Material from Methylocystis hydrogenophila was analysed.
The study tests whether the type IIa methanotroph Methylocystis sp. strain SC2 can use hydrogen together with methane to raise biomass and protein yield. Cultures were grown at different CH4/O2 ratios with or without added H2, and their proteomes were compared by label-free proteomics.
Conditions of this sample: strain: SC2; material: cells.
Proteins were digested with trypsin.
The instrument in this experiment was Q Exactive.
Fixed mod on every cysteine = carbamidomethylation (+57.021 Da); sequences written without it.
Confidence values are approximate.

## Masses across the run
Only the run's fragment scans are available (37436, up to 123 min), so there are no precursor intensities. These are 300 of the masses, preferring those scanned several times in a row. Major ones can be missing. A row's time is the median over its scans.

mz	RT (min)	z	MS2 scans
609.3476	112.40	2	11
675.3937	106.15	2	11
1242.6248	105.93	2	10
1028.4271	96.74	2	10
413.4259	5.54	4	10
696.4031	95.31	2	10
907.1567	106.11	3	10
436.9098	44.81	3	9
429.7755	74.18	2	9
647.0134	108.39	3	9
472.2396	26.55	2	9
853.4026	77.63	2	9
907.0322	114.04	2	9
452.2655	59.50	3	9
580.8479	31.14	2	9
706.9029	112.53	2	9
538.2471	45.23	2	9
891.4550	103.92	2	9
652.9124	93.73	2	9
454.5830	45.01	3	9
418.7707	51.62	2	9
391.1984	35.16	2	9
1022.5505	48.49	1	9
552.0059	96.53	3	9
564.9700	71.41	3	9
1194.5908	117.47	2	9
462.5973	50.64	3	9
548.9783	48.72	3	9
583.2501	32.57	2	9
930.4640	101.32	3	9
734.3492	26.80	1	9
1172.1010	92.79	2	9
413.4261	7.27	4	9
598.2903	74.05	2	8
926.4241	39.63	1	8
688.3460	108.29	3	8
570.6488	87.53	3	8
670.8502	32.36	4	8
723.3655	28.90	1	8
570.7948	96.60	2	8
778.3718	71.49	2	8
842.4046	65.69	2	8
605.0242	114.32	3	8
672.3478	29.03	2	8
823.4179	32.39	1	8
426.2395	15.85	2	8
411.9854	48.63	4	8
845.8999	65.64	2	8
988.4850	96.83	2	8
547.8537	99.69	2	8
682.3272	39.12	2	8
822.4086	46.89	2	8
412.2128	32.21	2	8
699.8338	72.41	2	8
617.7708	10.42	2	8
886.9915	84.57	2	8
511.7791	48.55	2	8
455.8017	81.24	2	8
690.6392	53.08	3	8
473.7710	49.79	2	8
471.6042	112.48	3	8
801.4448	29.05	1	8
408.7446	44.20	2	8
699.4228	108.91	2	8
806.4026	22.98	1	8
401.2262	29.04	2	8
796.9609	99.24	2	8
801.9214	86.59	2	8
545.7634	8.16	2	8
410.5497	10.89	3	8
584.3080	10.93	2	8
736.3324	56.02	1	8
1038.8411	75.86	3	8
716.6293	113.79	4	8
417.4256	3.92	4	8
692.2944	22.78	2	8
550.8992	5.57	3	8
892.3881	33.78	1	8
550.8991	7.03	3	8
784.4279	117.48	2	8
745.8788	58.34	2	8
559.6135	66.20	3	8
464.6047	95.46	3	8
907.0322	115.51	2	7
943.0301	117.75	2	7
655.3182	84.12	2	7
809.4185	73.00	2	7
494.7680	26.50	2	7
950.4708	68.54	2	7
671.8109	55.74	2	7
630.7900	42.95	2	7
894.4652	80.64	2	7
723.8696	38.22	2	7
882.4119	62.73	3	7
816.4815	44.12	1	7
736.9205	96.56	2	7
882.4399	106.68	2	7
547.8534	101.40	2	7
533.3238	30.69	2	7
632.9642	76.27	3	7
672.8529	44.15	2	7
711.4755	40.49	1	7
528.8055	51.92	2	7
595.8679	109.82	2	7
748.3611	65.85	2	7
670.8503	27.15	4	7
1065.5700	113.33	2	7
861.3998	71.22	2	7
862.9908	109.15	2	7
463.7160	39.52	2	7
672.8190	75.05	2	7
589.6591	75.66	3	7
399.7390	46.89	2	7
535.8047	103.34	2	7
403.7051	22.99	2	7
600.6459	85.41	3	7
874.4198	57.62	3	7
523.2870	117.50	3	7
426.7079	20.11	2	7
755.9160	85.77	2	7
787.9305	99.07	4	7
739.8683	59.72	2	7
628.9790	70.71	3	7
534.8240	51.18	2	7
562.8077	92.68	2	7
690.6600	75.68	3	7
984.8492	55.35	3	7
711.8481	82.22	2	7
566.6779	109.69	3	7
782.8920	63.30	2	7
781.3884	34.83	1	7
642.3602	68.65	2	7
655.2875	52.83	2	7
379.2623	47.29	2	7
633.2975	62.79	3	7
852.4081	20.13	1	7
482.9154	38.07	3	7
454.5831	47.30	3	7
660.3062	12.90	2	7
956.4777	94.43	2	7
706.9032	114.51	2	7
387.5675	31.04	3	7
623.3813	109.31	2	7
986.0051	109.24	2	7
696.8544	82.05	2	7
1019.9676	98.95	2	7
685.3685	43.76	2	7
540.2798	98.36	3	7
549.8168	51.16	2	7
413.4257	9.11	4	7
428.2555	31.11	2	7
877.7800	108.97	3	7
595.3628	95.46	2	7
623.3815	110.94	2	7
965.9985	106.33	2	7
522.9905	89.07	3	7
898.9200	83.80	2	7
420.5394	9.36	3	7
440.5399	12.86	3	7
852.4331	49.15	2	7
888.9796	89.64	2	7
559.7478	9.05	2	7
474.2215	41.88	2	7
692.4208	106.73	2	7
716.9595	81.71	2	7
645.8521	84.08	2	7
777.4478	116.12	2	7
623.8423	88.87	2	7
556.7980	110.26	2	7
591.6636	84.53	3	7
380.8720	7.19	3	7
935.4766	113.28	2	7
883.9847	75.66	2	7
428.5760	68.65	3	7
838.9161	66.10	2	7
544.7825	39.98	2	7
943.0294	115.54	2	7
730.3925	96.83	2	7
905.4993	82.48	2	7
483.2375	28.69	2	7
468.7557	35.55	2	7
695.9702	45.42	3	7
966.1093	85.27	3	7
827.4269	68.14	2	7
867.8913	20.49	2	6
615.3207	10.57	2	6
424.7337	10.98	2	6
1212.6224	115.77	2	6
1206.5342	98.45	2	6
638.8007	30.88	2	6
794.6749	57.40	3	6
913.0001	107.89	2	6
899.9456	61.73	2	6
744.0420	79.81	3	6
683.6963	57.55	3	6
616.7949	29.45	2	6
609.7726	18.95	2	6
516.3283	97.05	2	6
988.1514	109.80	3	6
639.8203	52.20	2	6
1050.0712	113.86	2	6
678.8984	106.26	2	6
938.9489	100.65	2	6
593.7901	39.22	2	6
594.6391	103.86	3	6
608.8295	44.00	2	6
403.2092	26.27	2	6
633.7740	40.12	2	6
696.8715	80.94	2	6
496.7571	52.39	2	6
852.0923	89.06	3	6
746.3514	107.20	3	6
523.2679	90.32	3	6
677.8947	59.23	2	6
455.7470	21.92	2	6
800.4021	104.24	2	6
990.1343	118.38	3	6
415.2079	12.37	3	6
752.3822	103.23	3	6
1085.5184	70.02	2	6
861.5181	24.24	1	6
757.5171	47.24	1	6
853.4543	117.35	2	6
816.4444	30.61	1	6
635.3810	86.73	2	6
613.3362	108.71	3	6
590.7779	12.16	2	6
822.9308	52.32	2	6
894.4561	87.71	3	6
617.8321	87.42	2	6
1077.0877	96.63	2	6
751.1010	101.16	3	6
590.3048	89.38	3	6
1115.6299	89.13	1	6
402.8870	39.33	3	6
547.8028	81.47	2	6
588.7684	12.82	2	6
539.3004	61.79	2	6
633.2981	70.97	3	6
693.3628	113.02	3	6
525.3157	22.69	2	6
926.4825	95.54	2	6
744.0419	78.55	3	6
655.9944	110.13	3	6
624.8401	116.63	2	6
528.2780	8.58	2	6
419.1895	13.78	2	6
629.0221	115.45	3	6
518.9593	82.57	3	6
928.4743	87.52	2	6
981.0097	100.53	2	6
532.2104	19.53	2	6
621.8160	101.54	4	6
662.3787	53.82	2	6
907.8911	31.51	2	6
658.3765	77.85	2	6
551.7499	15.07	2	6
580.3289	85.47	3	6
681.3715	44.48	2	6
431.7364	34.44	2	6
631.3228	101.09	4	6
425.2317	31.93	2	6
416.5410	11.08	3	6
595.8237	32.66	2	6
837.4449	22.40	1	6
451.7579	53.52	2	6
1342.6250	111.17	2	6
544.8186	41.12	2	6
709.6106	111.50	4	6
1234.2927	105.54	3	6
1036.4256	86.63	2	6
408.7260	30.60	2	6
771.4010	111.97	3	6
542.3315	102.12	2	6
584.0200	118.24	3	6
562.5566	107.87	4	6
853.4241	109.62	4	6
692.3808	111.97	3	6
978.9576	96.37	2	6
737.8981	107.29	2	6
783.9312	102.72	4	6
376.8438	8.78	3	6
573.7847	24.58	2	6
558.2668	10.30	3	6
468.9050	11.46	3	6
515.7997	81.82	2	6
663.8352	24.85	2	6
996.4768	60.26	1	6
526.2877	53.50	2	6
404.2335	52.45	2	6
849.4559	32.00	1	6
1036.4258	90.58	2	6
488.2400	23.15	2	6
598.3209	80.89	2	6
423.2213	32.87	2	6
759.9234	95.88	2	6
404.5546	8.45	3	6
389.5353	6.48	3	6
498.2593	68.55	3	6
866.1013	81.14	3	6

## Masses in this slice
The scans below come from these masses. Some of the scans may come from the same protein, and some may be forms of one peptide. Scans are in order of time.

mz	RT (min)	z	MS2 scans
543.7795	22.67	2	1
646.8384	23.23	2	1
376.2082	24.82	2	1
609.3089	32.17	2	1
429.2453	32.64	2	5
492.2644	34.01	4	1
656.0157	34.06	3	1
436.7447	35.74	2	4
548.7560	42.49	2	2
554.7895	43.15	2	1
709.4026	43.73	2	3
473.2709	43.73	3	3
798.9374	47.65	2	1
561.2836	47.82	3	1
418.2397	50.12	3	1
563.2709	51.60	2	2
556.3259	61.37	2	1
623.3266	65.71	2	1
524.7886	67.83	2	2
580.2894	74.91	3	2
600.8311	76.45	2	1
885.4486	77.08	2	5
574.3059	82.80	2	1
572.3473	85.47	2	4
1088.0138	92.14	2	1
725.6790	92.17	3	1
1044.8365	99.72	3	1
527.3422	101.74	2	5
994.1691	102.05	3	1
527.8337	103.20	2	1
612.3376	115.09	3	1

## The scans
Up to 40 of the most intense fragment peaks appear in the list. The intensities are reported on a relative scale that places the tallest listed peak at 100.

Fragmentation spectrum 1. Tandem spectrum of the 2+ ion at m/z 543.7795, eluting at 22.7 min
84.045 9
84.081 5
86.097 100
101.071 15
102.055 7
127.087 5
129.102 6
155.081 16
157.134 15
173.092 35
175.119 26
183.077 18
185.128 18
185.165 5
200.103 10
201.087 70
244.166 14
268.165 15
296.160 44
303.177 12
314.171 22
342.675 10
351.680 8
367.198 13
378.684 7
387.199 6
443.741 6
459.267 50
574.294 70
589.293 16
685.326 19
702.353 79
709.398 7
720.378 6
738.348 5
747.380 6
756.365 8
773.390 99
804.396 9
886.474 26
Candidates:
1) EALAQDGVQR, probability 0.99
Peak annotations: Imm-E-H2O = 84.045, Imm-L/I = 86.097, Imm-Q = 101.071, a1 = 102.055, internal AL-CO = 157.134, a2 = 173.092, y1 = 175.119, b2-H2O = 183.077, internal AL = 185.128, internal AQ = 200.103, b2 = 201.087, b3-H2O = 296.160, y2 = 303.177, b3 = 314.171, y6-H2O^2 = 342.675, y6^2 = 351.680, b4-H2O = 367.198, y7-NH3^2 = 378.684, y7^2 = 387.199, y8^2 = 443.741, y4 = 459.267, y5 = 574.294, y6 = 702.353, y7-NH3 = 756.365, y7 = 773.390, y8 = 886.474

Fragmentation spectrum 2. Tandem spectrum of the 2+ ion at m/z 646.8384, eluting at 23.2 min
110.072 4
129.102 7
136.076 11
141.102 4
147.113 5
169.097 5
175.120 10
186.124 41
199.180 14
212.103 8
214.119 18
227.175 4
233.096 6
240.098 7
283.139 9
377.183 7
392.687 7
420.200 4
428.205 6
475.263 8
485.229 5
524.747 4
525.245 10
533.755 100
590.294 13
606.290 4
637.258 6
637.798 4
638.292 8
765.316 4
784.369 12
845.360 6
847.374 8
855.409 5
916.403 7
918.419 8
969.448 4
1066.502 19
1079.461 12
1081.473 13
Candidates:
1) ILPNAHGDSGGVR, probability 0.95
Peak annotations: Imm-H = 110.072, y1 = 175.120, a2 = 199.180, internal PN = 212.103, internal GGV = 214.119, b2 = 227.175, internal PNA = 283.139, y8^2 = 392.687, internal PNAH = 420.200, y9^2 = 428.205, y5 = 475.263, y10^2 = 485.229, y11-H2O^2 = 524.747, y11-NH3^2 = 525.245, y11^2 = 533.755, y6 = 590.294, y8 = 784.369, y9 = 855.409, y10 = 969.448, y11 = 1066.502

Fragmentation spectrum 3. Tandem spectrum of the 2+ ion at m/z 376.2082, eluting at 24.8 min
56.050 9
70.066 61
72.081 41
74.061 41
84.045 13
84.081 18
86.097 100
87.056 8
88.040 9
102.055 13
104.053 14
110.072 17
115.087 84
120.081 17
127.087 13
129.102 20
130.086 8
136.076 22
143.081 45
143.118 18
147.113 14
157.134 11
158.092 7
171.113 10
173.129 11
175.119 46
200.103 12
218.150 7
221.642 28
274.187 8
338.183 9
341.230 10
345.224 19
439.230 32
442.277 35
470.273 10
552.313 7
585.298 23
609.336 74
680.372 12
Candidates:
1) AAGLTYR, probability 0.95
Peak annotations: Imm-T = 74.061, Imm-L/I = 86.097, a2 = 115.087, Imm-Y = 136.076, b2 = 143.081, internal GL-CO = 143.118, y1-NH3 = 158.092, internal GL = 171.113, y1 = 175.119, b3 = 200.103, y2 = 338.183, y3 = 439.230, y4 = 552.313, y5 = 609.336, y6 = 680.372

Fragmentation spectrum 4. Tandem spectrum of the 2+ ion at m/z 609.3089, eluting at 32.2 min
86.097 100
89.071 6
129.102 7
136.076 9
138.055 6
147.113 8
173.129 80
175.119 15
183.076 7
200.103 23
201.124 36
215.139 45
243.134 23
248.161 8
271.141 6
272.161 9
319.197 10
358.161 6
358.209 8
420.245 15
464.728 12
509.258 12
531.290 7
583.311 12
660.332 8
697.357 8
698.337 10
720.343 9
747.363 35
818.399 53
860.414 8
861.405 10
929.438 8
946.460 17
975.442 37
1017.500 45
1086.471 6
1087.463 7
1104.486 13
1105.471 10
Candidates:
1) SIAQASENIER, probability 0.99
Peak annotations: Imm-L/I = 86.097, a2 = 173.129, y1 = 175.119, internal AQ = 200.103, b2 = 201.124, internal IE-CO = 215.139, internal IE = 243.134, internal AQA = 271.141, b3 = 272.161, y8-H2O^2 = 464.728, y4 = 531.290, y5 = 660.332, y6 = 747.363, y7 = 818.399, y8-NH3 = 929.438, y8 = 946.460, y9 = 1017.500

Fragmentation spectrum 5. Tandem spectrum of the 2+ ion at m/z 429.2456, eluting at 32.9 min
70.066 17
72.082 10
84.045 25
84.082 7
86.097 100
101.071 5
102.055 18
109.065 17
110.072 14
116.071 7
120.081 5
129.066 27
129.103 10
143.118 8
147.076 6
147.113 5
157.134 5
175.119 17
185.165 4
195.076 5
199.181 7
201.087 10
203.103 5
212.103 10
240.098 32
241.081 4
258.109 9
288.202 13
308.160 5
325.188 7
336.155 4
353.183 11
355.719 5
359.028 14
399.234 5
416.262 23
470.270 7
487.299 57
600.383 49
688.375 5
Candidates:
1) EQLAQLR, probability 0.90
Peak annotations: Imm-E-H2O = 84.045, Imm-L/I = 86.097, Imm-Q = 101.071, a1 = 102.055, y1 = 175.119, b2-H2O = 240.098, b2-NH3 = 241.081, b2 = 258.109, y2 = 288.202, b3-H2O = 353.183, y3-NH3 = 399.234, y3 = 416.262, y4-NH3 = 470.270, y4 = 487.299, y5 = 600.383

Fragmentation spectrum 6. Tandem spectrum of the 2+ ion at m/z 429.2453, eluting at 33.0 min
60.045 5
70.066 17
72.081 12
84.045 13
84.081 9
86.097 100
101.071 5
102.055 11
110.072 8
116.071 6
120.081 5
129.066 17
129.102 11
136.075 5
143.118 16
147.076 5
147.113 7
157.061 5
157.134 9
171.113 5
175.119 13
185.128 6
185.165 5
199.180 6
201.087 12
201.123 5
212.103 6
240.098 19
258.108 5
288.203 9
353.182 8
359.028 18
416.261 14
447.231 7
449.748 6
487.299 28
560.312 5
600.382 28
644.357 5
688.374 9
The same precursor as scan 5 and at about the same time. Recurring here: that scan's b2, y1, y2, y3, y4 and y5.
Candidates:
1) EQLAQLR, probability 0.90
Peak annotations: Imm-E-H2O = 84.045, Imm-L/I = 86.097, Imm-Q = 101.071, a1 = 102.055, internal LA-CO = 157.134, y1 = 175.119, internal LA = 185.128, b2-H2O = 240.098, b2 = 258.108, y2 = 288.203, b3-H2O = 353.182, y3 = 416.261, y4 = 487.299, y5 = 600.382

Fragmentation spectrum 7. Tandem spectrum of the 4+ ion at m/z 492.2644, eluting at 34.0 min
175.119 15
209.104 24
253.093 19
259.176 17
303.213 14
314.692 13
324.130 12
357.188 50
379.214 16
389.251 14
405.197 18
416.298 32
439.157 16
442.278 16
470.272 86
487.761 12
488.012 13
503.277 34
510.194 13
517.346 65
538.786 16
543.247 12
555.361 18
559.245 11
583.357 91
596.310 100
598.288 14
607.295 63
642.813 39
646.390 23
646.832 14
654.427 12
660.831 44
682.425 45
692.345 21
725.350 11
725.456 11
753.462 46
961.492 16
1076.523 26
Candidates:
1) RAEILVAHDADEETIRK, probability 0.99
Peak annotations: internal AH = 209.104, internal HD = 253.093, y4^2 = 259.176, y2 = 303.213, y5-H2O^2 = 314.692, internal AHD = 324.130, b3 = 357.188, y6-H2O^2 = 379.214, y10^3 = 405.197, y3 = 416.298, internal HDAD = 439.157, a4 = 442.278, b4 = 470.272, precursor-H2O^4 = 487.761, precursor-NH3^4 = 488.012, b9^2 = 503.277, y4 = 517.346, a5 = 555.361, b5 = 583.357, b11^2 = 596.310, y10-H2O^2 = 598.288, y10^2 = 607.295, y11^2 = 642.813, y5 = 646.390, a6 = 654.427, b12^2 = 660.831, b6 = 682.425, y12^2 = 692.345, b13^2 = 725.350, b7 = 753.462, y8 = 961.492, y9 = 1076.523

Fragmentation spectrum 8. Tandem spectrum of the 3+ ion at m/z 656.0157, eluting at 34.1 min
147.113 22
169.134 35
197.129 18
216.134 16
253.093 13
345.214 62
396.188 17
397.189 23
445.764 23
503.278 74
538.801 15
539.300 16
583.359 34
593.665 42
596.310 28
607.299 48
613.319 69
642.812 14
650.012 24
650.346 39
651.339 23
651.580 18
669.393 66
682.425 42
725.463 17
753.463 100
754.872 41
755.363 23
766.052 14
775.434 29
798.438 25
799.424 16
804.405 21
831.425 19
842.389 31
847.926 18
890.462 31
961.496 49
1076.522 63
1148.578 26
The same neutral mass as scan 7, in a different charge state and at about the same time. Shared peaks include scan 7's b6, b7, b9^2, b11^2, y8, y9, y10^2 and y11^2.
Candidates:
1) RAEILVAHDADEETIRK, probability 0.99
Peak annotations: y1 = 147.113, internal HD = 253.093, b8^2 = 445.764, b9^2 = 503.278, b10^2 = 538.801, b10^2 13C = 539.300, b5 = 583.359, b11^2 = 596.310, y10^2 = 607.299, y11^2 = 642.812, precursor-H2O^3 = 650.012, precursor-NH3^3 = 650.346, b6 = 682.425, a7 = 725.463, b7 = 753.463, y6 = 775.434, y7 = 890.462, y8 = 961.496, y9 = 1076.522

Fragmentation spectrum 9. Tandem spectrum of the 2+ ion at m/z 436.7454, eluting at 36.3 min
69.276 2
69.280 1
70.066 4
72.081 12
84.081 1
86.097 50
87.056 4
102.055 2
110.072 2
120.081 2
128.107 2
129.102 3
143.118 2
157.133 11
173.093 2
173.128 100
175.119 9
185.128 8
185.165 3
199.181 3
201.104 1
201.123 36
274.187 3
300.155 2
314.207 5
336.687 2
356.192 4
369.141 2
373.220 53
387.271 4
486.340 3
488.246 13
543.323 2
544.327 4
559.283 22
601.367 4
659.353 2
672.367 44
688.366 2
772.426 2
Candidates: none found

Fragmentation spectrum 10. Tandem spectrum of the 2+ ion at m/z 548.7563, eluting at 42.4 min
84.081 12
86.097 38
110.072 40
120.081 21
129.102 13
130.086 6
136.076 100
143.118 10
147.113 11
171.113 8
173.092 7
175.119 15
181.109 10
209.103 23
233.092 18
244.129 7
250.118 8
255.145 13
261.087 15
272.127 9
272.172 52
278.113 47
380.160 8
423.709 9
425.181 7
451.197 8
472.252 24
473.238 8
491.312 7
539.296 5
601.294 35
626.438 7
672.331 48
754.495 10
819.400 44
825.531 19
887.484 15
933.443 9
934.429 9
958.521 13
Candidates:
1) YNFAEAEPR, probability 0.99
Peak annotations: Imm-F = 120.081, Imm-Y = 136.076, y1 = 175.119, a2 = 250.118, y2-NH3 = 255.145, b2-NH3 = 261.087, y2 = 272.172, b2 = 278.113, b3 = 425.181, y4 = 472.252, y5 = 601.294, y6 = 672.331, y7 = 819.400, y8 = 933.443

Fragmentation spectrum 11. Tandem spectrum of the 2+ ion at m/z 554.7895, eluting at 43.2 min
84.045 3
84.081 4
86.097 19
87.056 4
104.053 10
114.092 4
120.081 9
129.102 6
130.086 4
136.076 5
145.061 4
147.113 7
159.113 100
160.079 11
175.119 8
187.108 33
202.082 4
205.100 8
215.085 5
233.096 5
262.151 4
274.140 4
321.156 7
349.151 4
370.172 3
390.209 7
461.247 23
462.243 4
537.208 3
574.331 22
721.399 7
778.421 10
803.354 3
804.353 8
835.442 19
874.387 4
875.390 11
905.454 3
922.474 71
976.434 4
Candidates:
1) SVSGGFLAQSR, probability 0.99
Peak annotations: Imm-Q-NH3 = 84.045, Imm-L/I = 86.097, Imm-F = 120.081, internal SG = 145.061, a2 = 159.113, y1 = 175.119, b2 = 187.108, internal SGG = 202.082, y2 = 262.151, b3 = 274.140, internal SGGF = 349.151, b5-H2O = 370.172, y3 = 390.209, y4 = 461.247, y5 = 574.331, y6 = 721.399, y7 = 778.421, y8 = 835.442, y9-NH3 = 905.454, y9 = 922.474

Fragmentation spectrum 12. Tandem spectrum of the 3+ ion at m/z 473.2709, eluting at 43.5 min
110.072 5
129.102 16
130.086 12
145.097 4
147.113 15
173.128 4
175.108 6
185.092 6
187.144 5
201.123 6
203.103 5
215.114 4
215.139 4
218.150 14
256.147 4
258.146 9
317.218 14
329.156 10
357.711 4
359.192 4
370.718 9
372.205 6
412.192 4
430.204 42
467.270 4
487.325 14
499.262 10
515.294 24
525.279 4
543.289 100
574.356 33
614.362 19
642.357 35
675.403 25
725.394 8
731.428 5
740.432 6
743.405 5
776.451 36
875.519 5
Candidates:
1) RGDTLVTTSGIVAK, probability 0.99
Peak annotations: y1-H2O = 129.102, y1-NH3 = 130.086, y1 = 147.113, internal TT-CO = 175.108, internal TT-H2O = 185.092, internal TL-CO = 187.144, y2-NH3 = 201.123, internal TT = 203.103, internal TL = 215.139, y2 = 218.150, internal SGI = 258.146, y3 = 317.218, b3 = 329.156, internal TSGI = 359.192, b7^2 = 372.205, b4-H2O = 412.192, b4 = 430.204, precursor-H2O^3 = 467.270, y5 = 487.325, a5 = 515.294, b5-H2O = 525.279, b5 = 543.289, y6 = 574.356, a6 = 614.362, b6 = 642.357, y7 = 675.403, b7-H2O = 725.394, b7 = 743.405, y8 = 776.451, y9 = 875.519

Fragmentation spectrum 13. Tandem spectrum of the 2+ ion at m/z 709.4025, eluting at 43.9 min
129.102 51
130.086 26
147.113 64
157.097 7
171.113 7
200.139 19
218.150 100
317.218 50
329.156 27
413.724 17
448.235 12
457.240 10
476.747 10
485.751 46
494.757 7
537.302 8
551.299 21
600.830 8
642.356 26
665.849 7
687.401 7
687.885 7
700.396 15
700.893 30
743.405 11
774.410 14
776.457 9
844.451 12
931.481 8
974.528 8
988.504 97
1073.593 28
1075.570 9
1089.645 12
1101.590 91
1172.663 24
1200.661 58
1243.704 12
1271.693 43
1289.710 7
The same neutral mass as scan 12, in a different charge state and at about the same time. The peaks in common include scan 12's b3, b6, b7, y1, y2, y3 and y8.
Candidates:
1) RGDTLVTTSGIVAK, probability 0.99
Peak annotations: y1-H2O = 129.102, y1-NH3 = 130.086, y1 = 147.113, internal GI = 171.113, y2-H2O = 200.139, y2 = 218.150, y3 = 317.218, b3 = 329.156, b8-H2O^2 = 413.724, b9-H2O^2 = 457.240, b10-H2O^2 = 485.751, b10^2 = 494.757, b11^2 = 551.299, b12^2 = 600.830, b6 = 642.356, precursor-H2O^2 = 700.396, precursor-NH3^2 = 700.893, b7 = 743.405, y8 = 776.457, b8 = 844.451, b9 = 931.481, b10 = 988.504, a11 = 1073.593, y11 = 1089.645, b11 = 1101.590, a12 = 1172.663, b12 = 1200.661, a13 = 1243.704, b13 = 1271.693

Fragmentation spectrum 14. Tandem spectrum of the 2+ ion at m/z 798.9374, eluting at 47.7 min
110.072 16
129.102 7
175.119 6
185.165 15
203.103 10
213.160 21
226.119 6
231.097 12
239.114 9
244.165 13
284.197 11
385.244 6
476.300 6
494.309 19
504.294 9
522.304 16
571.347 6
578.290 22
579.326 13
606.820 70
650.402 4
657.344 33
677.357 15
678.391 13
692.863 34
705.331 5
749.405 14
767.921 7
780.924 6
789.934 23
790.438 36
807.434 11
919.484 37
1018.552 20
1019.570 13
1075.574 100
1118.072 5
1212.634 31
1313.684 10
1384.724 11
Candidates:
1) VLATHGVELVSTGGTR, probability 0.99
Peak annotations: Imm-H = 110.072, y1 = 175.119, a2 = 185.165, b2 = 213.160, internal TH = 239.114, b3 = 284.197, b4 = 385.244, a5 = 494.309, b5-H2O = 504.294, b5 = 522.304, y6 = 578.290, b6 = 579.326, y12^2 = 606.820, a7 = 650.402, y13^2 = 657.344, y7 = 677.357, b7 = 678.391, y14^2 = 692.863, y15^2 = 749.405, precursor-H2O^2 = 789.934, y8 = 790.438, b8 = 807.434, y9 = 919.484, y10 = 1018.552, y11 = 1075.574, y12 = 1212.634, y13 = 1313.684, y14 = 1384.724

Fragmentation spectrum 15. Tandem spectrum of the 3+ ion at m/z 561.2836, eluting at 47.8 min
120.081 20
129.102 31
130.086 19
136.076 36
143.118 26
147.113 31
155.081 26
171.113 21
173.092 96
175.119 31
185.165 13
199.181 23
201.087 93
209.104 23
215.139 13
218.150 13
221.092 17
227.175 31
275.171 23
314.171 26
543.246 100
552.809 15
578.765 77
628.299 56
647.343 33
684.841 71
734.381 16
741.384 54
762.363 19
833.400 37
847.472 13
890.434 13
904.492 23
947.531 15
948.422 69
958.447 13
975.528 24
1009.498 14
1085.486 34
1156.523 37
Candidates:
1) AEILVAHDADEETIR, probability 0.99
Peak annotations: internal VA-CO = 143.118, internal VA = 171.113, a2 = 173.092, y1 = 175.119, internal IL-CO = 199.181, b2 = 201.087, internal AH = 209.104, internal TI = 215.139, internal IL = 227.175, b3 = 314.171, y9^2 = 543.246, y10^2 = 578.765, y11^2 = 628.299, y12^2 = 684.841, y13^2 = 741.384, y6 = 762.363, y7 = 833.400, y8 = 948.422, y9 = 1085.486, y10 = 1156.523
Further peaks fit a co-eluting peptide: RDYVLSLGAK (2+, m/z 561.32): y1 = 147.113, y2 = 218.150, y3 = 275.171, b6 = 734.381, b7 = 847.472, b8 = 904.492, b9 = 975.528

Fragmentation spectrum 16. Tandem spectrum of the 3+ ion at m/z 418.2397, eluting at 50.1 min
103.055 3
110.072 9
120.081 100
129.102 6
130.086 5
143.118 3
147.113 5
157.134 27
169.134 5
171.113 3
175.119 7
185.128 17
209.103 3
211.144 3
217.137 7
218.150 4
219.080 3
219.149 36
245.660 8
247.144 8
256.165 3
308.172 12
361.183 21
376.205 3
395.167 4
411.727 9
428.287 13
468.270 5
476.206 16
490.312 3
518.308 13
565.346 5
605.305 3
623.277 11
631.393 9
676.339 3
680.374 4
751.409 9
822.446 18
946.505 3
Candidates:
1) FVALAADHPLAK, probability 0.99
Peak annotations: Imm-H = 110.072, Imm-F = 120.081, y1-H2O = 129.102, y1-NH3 = 130.086, y1 = 147.113, internal AL-CO = 157.134, internal AL = 185.128, internal PL = 211.144, y2 = 218.150, a2 = 219.149, b2 = 247.144, internal ALA = 256.165, y7^2 = 376.205, internal AADH = 395.167, y8^2 = 411.727, y4 = 428.287, y9^2 = 468.270, y5 = 565.346, y6 = 680.374, y7 = 751.409, y8 = 822.446
Further peaks fit a co-eluting peptide: VAHPLLFDGER (3+, m/z 418.56): b2 = 171.113, y1 = 175.119, b3 = 308.172, y3 = 361.183, b5 = 518.308, y5 = 623.277, b6 = 631.393, y8 = 946.505

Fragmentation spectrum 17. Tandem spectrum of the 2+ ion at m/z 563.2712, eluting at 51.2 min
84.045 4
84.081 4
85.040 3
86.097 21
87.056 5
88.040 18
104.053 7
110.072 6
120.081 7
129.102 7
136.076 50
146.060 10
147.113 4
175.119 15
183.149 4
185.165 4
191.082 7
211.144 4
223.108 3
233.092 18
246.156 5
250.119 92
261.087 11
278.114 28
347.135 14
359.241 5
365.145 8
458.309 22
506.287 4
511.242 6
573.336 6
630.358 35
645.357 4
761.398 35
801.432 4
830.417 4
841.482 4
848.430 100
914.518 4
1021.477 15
Candidates:
1) NYSMGDVIAR, probability 0.99
Peak annotations: Imm-L/I = 86.097, a1 = 87.056, Imm-D = 88.040, Imm-M = 104.053, Imm-Y = 136.076, y1 = 175.119, y2 = 246.156, a2 = 250.119, b2-NH3 = 261.087, b2 = 278.114, b3-H2O = 347.135, y3 = 359.241, b3 = 365.145, y4 = 458.309, y5 = 573.336, y6 = 630.358, y7 = 761.398, y8-H2O = 830.417, y8 = 848.430

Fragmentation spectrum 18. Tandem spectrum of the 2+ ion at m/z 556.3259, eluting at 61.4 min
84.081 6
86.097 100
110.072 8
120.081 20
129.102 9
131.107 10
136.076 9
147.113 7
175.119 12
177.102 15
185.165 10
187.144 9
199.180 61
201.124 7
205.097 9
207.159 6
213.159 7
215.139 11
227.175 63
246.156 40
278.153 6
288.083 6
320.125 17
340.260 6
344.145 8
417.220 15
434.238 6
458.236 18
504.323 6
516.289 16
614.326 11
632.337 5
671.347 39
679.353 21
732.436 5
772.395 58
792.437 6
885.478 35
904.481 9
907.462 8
Candidates:
1) LLLTGGVPDAR, probability 0.99
Peak annotations: Imm-L/I = 86.097, y1 = 175.119, internal LT-CO = 187.144, a2 = 199.180, internal LT = 215.139, b2 = 227.175, y2 = 246.156, b3 = 340.260, y9-H2O^2 = 434.238, y4 = 458.236, y6 = 614.326, y7 = 671.347, y8 = 772.395, y9 = 885.478

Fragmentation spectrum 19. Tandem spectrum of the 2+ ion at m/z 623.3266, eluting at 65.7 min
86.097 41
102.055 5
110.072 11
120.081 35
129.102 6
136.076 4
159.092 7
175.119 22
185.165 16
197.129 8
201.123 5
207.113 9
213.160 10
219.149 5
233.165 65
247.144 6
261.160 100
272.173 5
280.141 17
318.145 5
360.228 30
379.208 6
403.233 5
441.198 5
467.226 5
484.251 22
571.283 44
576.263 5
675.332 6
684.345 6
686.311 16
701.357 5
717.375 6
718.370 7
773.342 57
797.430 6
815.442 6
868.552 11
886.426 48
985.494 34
Candidates:
1) LFVLSDSPPDR, probability 0.99
Peak annotations: Imm-L/I = 86.097, Imm-F = 120.081, y1 = 175.119, internal VL-CO = 185.165, internal LS = 201.123, internal VL = 213.160, internal FV-CO = 219.149, a2 = 233.165, internal FV = 247.144, b2 = 261.160, b3 = 360.228, y4-NH3 = 467.226, y4 = 484.251, y5 = 571.283, y6 = 686.311, y7 = 773.342, y8 = 886.426, y9 = 985.494

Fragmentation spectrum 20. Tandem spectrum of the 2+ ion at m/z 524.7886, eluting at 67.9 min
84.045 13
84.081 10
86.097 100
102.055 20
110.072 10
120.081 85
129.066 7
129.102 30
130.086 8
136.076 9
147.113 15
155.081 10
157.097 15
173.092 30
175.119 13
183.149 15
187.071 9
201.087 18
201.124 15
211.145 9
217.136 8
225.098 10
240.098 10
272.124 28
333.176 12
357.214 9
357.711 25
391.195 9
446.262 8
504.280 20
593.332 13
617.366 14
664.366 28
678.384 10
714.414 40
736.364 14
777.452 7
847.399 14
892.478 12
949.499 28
Candidates:
1) VGDIAFLADK, probability 0.99
Peak annotations: Imm-K-NH3 = 84.081, Imm-L/I = 86.097, Imm-F = 120.081, a2 = 129.102, y1-NH3 = 130.086, y1 = 147.113, b2 = 157.097, internal AD = 187.071, b3 = 272.124, y3 = 333.176, y4 = 446.262, y5 = 593.332, y6 = 664.366, y7 = 777.452, y8 = 892.478, y9 = 949.499

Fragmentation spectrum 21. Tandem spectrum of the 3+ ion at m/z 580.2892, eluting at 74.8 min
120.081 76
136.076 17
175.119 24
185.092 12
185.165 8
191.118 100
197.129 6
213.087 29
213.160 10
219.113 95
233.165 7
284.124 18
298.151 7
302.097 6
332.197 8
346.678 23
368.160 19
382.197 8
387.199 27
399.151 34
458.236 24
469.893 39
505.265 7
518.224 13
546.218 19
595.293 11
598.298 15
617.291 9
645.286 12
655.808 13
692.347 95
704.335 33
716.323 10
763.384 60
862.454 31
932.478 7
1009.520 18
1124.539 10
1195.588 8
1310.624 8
Candidates:
1) AFLPDADFVAPHAPDR, probability 0.99
Peak annotations: Imm-F = 120.081, y1 = 175.119, internal PD-CO = 185.092, a2 = 191.118, internal PD = 213.087, b2 = 219.113, internal PDA = 284.124, y5^2 = 298.151, internal DAD = 302.097, b3 = 332.197, y6^2 = 346.678, y7^2 = 382.197, y3 = 387.199, internal PDAD = 399.151, y4 = 458.236, y13^3 = 469.893, y9^2 = 505.265, internal PDADF = 546.218, y5 = 595.293, y11^2 = 598.298, internal PDADFV = 645.286, y12^2 = 655.808, y6 = 692.347, y13^2 = 704.335, y7 = 763.384, y8 = 862.454, y9 = 1009.520, y10 = 1124.539, y11 = 1195.588, y12 = 1310.624

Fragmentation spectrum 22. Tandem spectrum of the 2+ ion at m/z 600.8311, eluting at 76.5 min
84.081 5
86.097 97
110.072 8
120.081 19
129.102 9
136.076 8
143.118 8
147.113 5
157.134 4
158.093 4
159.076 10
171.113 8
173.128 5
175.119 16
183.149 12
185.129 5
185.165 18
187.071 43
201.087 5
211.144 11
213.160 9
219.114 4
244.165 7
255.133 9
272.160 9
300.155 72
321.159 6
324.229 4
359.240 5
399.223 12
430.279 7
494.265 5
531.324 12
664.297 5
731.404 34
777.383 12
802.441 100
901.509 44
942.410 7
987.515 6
Candidates:
1) DALVAEATAALR, probability 0.99
Peak annotations: Imm-L/I = 86.097, internal VA-CO = 143.118, internal AL-CO = 157.134, y1-NH3 = 158.093, a2 = 159.076, internal VA = 171.113, y1 = 175.119, internal AL = 185.129, internal LV-CO = 185.165, b2 = 187.071, internal AE = 201.087, internal LV = 213.160, a3 = 272.160, b3 = 300.155, y3 = 359.240, b4 = 399.223, y4 = 430.279, y5 = 531.324, y7 = 731.404, y8 = 802.441, y9 = 901.509

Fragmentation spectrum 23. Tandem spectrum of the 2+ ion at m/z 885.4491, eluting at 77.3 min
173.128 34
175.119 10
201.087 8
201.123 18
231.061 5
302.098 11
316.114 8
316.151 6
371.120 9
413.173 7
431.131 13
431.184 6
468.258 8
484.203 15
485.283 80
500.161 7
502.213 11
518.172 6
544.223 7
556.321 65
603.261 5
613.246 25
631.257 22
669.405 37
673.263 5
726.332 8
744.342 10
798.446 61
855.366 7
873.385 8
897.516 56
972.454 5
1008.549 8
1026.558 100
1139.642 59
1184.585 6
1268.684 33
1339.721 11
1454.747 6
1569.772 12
Candidates:
1) SIDDAEIEVEIAPNVR, probability 0.99
Peak annotations: a2 = 173.128, y1 = 175.119, internal AE = 201.087, b2 = 201.123, internal DD = 231.061, internal DDA = 302.098, internal DAE = 316.114, b3 = 316.151, y4-NH3 = 468.258, b5-H2O = 484.203, y4 = 485.283, b5 = 502.213, y5 = 556.321, a6 = 603.261, b6-H2O = 613.246, b6 = 631.257, y6 = 669.405, b7-H2O = 726.332, b7 = 744.342, y7 = 798.446, b8-H2O = 855.366, b8 = 873.385, y8 = 897.516, b9 = 972.454, y9-H2O = 1008.549, y9 = 1026.558, y10 = 1139.642, y11 = 1268.684, y12 = 1339.721, y13 = 1454.747, y14 = 1569.772

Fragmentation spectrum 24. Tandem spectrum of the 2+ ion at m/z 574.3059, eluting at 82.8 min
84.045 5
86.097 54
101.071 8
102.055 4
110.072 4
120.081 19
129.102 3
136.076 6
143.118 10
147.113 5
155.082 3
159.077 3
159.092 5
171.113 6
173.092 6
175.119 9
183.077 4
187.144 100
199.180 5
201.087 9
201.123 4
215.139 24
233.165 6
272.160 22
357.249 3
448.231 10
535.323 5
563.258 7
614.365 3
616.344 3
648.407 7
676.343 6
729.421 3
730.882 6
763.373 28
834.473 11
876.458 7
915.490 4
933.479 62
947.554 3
Candidates:
1) TLGLSLDWSR, probability 0.99
Peak annotations: Imm-L/I = 86.097, internal LG-CO = 143.118, Imm-W = 159.092, internal LG = 171.113, y1 = 175.119, a2 = 187.144, internal LS = 201.123, b2 = 215.139, b3 = 272.160, y3 = 448.231, y4 = 563.258, y5 = 676.343, y6 = 763.373, y7 = 876.458, y8 = 933.479

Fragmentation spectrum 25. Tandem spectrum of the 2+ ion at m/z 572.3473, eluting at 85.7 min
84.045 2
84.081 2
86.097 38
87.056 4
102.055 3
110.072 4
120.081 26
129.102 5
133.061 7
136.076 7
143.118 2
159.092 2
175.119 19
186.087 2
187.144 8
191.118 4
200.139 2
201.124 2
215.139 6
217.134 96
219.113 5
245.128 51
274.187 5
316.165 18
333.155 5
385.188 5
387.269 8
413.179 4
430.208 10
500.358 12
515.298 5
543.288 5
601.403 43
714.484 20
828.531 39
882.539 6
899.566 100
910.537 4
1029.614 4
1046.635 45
Candidates:
1) PFANLTIIVR, probability 0.99
Peak annotations: Imm-L/I = 86.097, Imm-N = 87.056, Imm-F = 120.081, y1 = 175.119, internal AN = 186.087, internal LT-CO = 187.144, internal FA-CO = 191.118, internal LT = 215.139, a2 = 217.134, internal FA = 219.113, b2 = 245.128, y2 = 274.187, b3 = 316.165, internal FAN = 333.155, y3 = 387.269, b4-NH3 = 413.179, b4 = 430.208, y4 = 500.358, a5 = 515.298, b5 = 543.288, y5 = 601.403, y6 = 714.484, y7 = 828.531, y8-NH3 = 882.539, y8 = 899.566, y9-NH3 = 1029.614, y9 = 1046.635

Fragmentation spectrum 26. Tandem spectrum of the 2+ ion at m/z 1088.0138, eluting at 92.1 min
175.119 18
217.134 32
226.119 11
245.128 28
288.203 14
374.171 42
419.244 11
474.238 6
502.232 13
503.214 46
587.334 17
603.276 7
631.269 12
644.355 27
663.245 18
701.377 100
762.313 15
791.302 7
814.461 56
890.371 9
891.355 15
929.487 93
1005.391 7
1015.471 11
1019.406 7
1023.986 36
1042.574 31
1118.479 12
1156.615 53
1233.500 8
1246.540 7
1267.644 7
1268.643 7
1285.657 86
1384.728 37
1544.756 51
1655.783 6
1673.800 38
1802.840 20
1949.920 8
Candidates:
1) GAPFEECVENIDIGGPAMIR, probability 0.99
Peak annotations: y1 = 175.119, internal PF-CO = 217.134, b3 = 226.119, internal PF = 245.128, y2 = 288.203, internal PFE = 374.171, y3 = 419.244, a5 = 474.238, b5 = 502.232, internal PFEE = 503.214, y5 = 587.334, a6 = 603.276, b6 = 631.269, y6 = 644.355, internal PFEEC = 663.245, y7 = 701.377, internal PFEECV = 762.313, b7 = 791.302, y8 = 814.461, b8 = 890.371, y9 = 929.487, y18-NH3^2 = 1015.471, b9 = 1019.406, y18^2 = 1023.986, y10 = 1042.574, y11 = 1156.615, b11 = 1246.540, y12-H2O = 1267.644, y12-H2O 13C = 1268.643, y12 = 1285.657, y13 = 1384.728, y14 = 1544.756, y15-H2O = 1655.783, y15 = 1673.800, y16 = 1802.840, y17 = 1949.920

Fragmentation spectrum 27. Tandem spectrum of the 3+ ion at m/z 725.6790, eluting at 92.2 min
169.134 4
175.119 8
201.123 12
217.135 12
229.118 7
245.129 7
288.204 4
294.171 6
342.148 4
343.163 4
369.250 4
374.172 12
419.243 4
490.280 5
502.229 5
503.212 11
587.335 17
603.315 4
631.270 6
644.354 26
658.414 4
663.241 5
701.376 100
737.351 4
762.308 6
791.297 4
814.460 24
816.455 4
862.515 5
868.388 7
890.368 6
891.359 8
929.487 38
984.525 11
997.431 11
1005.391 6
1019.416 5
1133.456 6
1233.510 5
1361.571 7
Same neutral mass as scan 26, in a different charge state and at about the same time. The peaks in common include that scan's y1, y2, y3, y5, y6, y7, y8 and y9.
Candidates:
1) GAPFEECVENIDIGGPAMIR, probability 0.99
Peak annotations: y1 = 175.119, internal VE-CO = 201.123, internal PF-CO = 217.135, internal VE = 229.118, internal PF = 245.129, y2 = 288.204, y5^2 = 294.171, internal VEN = 343.163, internal PFE = 374.172, y3 = 419.243, y4 = 490.280, b5 = 502.229, internal PFEE = 503.212, y5 = 587.335, b6 = 631.270, y6 = 644.354, internal PFEEC = 663.241, y7 = 701.376, internal PFEECV = 762.308, b7 = 791.297, y8 = 814.460, b8 = 890.368, y9 = 929.487, b9 = 1019.416, b10 = 1133.456, b12 = 1361.571

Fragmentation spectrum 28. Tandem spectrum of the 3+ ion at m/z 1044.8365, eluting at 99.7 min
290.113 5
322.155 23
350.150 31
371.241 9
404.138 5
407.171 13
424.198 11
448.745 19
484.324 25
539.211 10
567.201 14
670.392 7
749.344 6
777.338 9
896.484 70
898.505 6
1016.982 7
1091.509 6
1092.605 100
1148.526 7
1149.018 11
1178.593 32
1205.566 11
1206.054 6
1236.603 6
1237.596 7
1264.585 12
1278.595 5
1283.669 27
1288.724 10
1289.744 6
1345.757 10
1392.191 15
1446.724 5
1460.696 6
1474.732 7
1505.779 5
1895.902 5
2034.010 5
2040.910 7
Candidates:
1) YWGCPIPIIHCETCGPVPVPEADLPVR, probability 0.99
Peak annotations: a2 = 322.155, b2 = 350.150, y3 = 371.241, internal WGC = 404.138, b3 = 407.171, y8^2 = 448.745, y4 = 484.324, a4 = 539.211, b4 = 567.201, y6 = 670.392, a6 = 749.344, b6 = 777.338, y8 = 896.484, y18^2 = 1016.982, y10 = 1092.605, y21^2 = 1178.593, y23^2 = 1283.669, y12 = 1288.724, y13 = 1345.757, y25^2 = 1392.191, y14 = 1505.779, y17 = 1895.902, b17 = 2040.910

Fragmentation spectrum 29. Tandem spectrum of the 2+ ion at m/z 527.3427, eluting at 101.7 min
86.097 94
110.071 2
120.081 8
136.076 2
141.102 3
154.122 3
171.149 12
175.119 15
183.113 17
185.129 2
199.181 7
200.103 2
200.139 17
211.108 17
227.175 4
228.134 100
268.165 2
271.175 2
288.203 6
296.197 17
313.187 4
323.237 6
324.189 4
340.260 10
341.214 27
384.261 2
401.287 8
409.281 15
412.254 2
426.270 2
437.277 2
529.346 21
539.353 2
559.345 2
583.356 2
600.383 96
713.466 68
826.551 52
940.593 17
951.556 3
Candidates:
1) LNLLAQLIR, probability 0.99
Peak annotations: Imm-L/I = 86.097, y1 = 175.119, internal LA = 185.129, internal LL-CO = 199.181, internal AQ = 200.103, a2 = 200.139, b2-NH3 = 211.108, internal LL = 227.175, b2 = 228.134, y2-NH3 = 271.175, y2 = 288.203, internal LAQ = 313.187, b3-NH3 = 324.189, b3 = 341.214, y3-NH3 = 384.261, y3 = 401.287, internal NLLA = 412.254, internal LLAQ = 426.270, b4-NH3 = 437.277, y4 = 529.346, y5-NH3 = 583.356, y5 = 600.383, y6 = 713.466, y7 = 826.551, y8 = 940.593

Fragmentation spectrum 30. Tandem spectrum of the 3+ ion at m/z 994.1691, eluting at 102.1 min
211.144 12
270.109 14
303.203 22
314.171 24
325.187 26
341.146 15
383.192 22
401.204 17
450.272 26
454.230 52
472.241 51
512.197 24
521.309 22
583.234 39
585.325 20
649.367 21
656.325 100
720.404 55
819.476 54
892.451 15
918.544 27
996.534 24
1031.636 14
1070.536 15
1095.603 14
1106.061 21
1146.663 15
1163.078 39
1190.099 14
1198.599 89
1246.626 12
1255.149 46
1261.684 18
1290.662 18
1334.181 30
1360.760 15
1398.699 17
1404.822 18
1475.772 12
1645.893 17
Candidates:
1) ALESAIANAENNHGLDVDDLVVAQAFVGK, probability 0.99
Peak annotations: y3 = 303.203, b3 = 314.171, y6^2 = 325.187, b4-H2O = 383.192, b4 = 401.204, y4 = 450.272, b5-H2O = 454.230, b5 = 472.241, y5 = 521.309, b6 = 585.325, y6 = 649.367, y7 = 720.404, y8 = 819.476, y9 = 918.544, y10 = 1031.636, y20^2 = 1070.536, y21^2 = 1106.061, y11 = 1146.663, y22^2 = 1163.078, y23-NH3^2 = 1190.099, y23^2 = 1198.599, y24-NH3^2 = 1246.626, y24^2 = 1255.149, y12 = 1261.684, y25^2 = 1290.662, y26^2 = 1334.181, y13 = 1360.760, y27^2 = 1398.699, y14 = 1475.772, y16 = 1645.893

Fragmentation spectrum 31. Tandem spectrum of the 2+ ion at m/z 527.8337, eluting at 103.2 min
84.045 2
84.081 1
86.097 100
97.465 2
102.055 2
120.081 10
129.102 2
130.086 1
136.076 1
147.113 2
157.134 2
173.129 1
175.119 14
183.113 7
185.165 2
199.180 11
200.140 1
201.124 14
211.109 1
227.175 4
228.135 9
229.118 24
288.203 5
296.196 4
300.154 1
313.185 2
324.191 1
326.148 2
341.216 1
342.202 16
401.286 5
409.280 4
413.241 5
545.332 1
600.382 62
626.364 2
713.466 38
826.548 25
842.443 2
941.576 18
Compared with scan 29, the neutral mass is about 0.98 Da heavier. Recurring here: scan 29's y1, y2, y3, y5, y6 and y7. Moved by the same mass: scan 29's b2 to 229.118, b3 to 342.202, y8 to 941.576.
Candidates:
1) LN(+0.98)LLAQLIR, probability 0.99
Peak annotations: Imm-Q-NH3 = 84.045, Imm-L/I = 86.097, y1 = 175.119, internal LL-CO = 199.180, a2 = 201.124, b2-H2O = 211.109, internal LL = 227.175, b2 = 229.118, y2 = 288.203, internal LAQ = 313.185, b3-H2O = 324.191, b3 = 342.202, y3 = 401.286, internal N(+0.98)LLA = 413.241, y5 = 600.382, y6 = 713.466, y7 = 826.548, y8 = 941.576

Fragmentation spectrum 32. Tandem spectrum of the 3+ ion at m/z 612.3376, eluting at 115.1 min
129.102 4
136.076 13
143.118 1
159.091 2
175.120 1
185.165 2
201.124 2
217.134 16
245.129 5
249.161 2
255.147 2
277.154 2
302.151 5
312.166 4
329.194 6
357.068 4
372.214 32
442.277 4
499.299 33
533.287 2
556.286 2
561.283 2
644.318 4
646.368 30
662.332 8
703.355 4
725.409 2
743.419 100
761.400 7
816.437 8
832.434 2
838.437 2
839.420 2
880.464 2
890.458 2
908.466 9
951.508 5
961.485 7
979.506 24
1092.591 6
Candidates:
1) YLFHTVFALPFGLGPR, probability 0.99
Peak annotations: Imm-Y = 136.076, y1 = 175.120, internal TV = 201.124, internal PF-CO = 217.134, internal PF = 245.129, a2 = 249.161, y2-NH3 = 255.147, b2 = 277.154, internal PFG = 302.151, y3-NH3 = 312.166, y3 = 329.194, y7^2 = 372.214, y4 = 442.277, y5 = 499.299, a4 = 533.287, b4 = 561.283, b5-H2O = 644.318, y6 = 646.368, b5 = 662.332, y7 = 743.419, b6 = 761.400, b7-H2O = 890.458, b7 = 908.466, a8 = 951.508, b8-H2O = 961.485, b8 = 979.506, b9 = 1092.591

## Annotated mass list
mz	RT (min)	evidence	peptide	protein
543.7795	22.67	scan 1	EALAQDGVQR	leuS
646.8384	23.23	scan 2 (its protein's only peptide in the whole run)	ILPNAHGDSGGVR	ROK family protein (A0ABX6EKA9) (rests on one peptide)
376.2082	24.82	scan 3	AAGLTYR	purH
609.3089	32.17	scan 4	SIAQASENIER	leuS
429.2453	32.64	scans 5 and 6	EQLAQLR	yajC
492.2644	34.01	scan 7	RAEILVAHDADEETIRK	leuS
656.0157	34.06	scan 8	RAEILVAHDADEETIRK	leuS
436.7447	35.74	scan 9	unknown	-
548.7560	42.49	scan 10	YNFAEAEPR	leuS
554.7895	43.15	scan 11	SVSGGFLAQSR	purH
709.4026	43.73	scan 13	RGDTLVTTSGIVAK	yajC
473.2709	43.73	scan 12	RGDTLVTTSGIVAK	yajC
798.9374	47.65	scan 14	VLATHGVELVSTGGTR	purH
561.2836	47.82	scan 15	AEILVAHDADEETIR	leuS
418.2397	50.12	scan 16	FVALAADHPLAK	leuS
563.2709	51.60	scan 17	NYSMGDVIAR	leuS
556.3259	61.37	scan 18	LLLTGGVPDAR	purH
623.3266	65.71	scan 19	LFVLSDSPPDR	leuS
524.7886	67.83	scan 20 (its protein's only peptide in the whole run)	VGDIAFLADK	DUF2948 family protein (A0ABX6EKI4) (rests on one peptide)
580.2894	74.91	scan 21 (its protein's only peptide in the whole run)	AFLPDADFVAPHAPDR	Phospholipase (A0ABX6ELH3) (rests on one peptide)
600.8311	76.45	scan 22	DALVAEATAALR	Polyprenyl synthetase family protein (A0ABX6EHI2)
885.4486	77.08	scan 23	SIDDAEIEVEIAPNVR	yajC
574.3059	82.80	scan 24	TLGLSLDWSR	leuS
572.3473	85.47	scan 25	PFANLTIIVR	rplV
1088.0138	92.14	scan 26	GAPFEECVENIDIGGPAMIR	purH
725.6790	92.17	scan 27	GAPFEECVENIDIGGPAMIR	purH
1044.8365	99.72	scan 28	YWGCPIPIIHCETCGPVPVPEADLPVR	leuS
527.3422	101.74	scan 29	LNLLAQLIR	rplV
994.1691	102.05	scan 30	ALESAIANAENNHGLDVDDLVVAQAFVGK	rplV
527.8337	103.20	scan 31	LN(+0.98)LLAQLIR	rplV
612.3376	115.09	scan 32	YLFHTVFALPFGLGPR	Fatty acid hydroxylase (A0A3G8M582)

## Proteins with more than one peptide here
- Scans 1, 4, 7, 8, 10, 15, 16, 17, 19, 24 and 28: 10 peptides of Leucine--tRNA ligase (leuS, A0ABX6EFR1, Methylocystis rosea). These scans cover residues 6-14, 56-65, 115-124, 262-273, 443-469, 657-667, 722-732 and 830-856 of its 878 residues.
- Scans 3, 11, 14, 18, 26 and 27: 5 peptides of Bifunctional purine biosynthesis protein PurH (purH, A0ABX6ELY2, Methylocystis rosea). These scans cover residues 27-42, 118-137 and 357-385 of its 530 residues.
- Scans 5, 6, 12, 13 and 23: 3 peptides of Sec translocon accessory complex subunit YajC (yajC, A0ABX6ELU8, Methylocystis rosea). These scans cover residues 32-38, 42-55 and 59-74 of its 144 residues.
- Scans 25, 29, 30 and 31: 3 peptides of Large ribosomal subunit protein uL22 (rplV, A0A3G8M6K9, Methylocystis rosea). These scans cover residues 29-37, 62-90 and 111-120 of its 128 residues.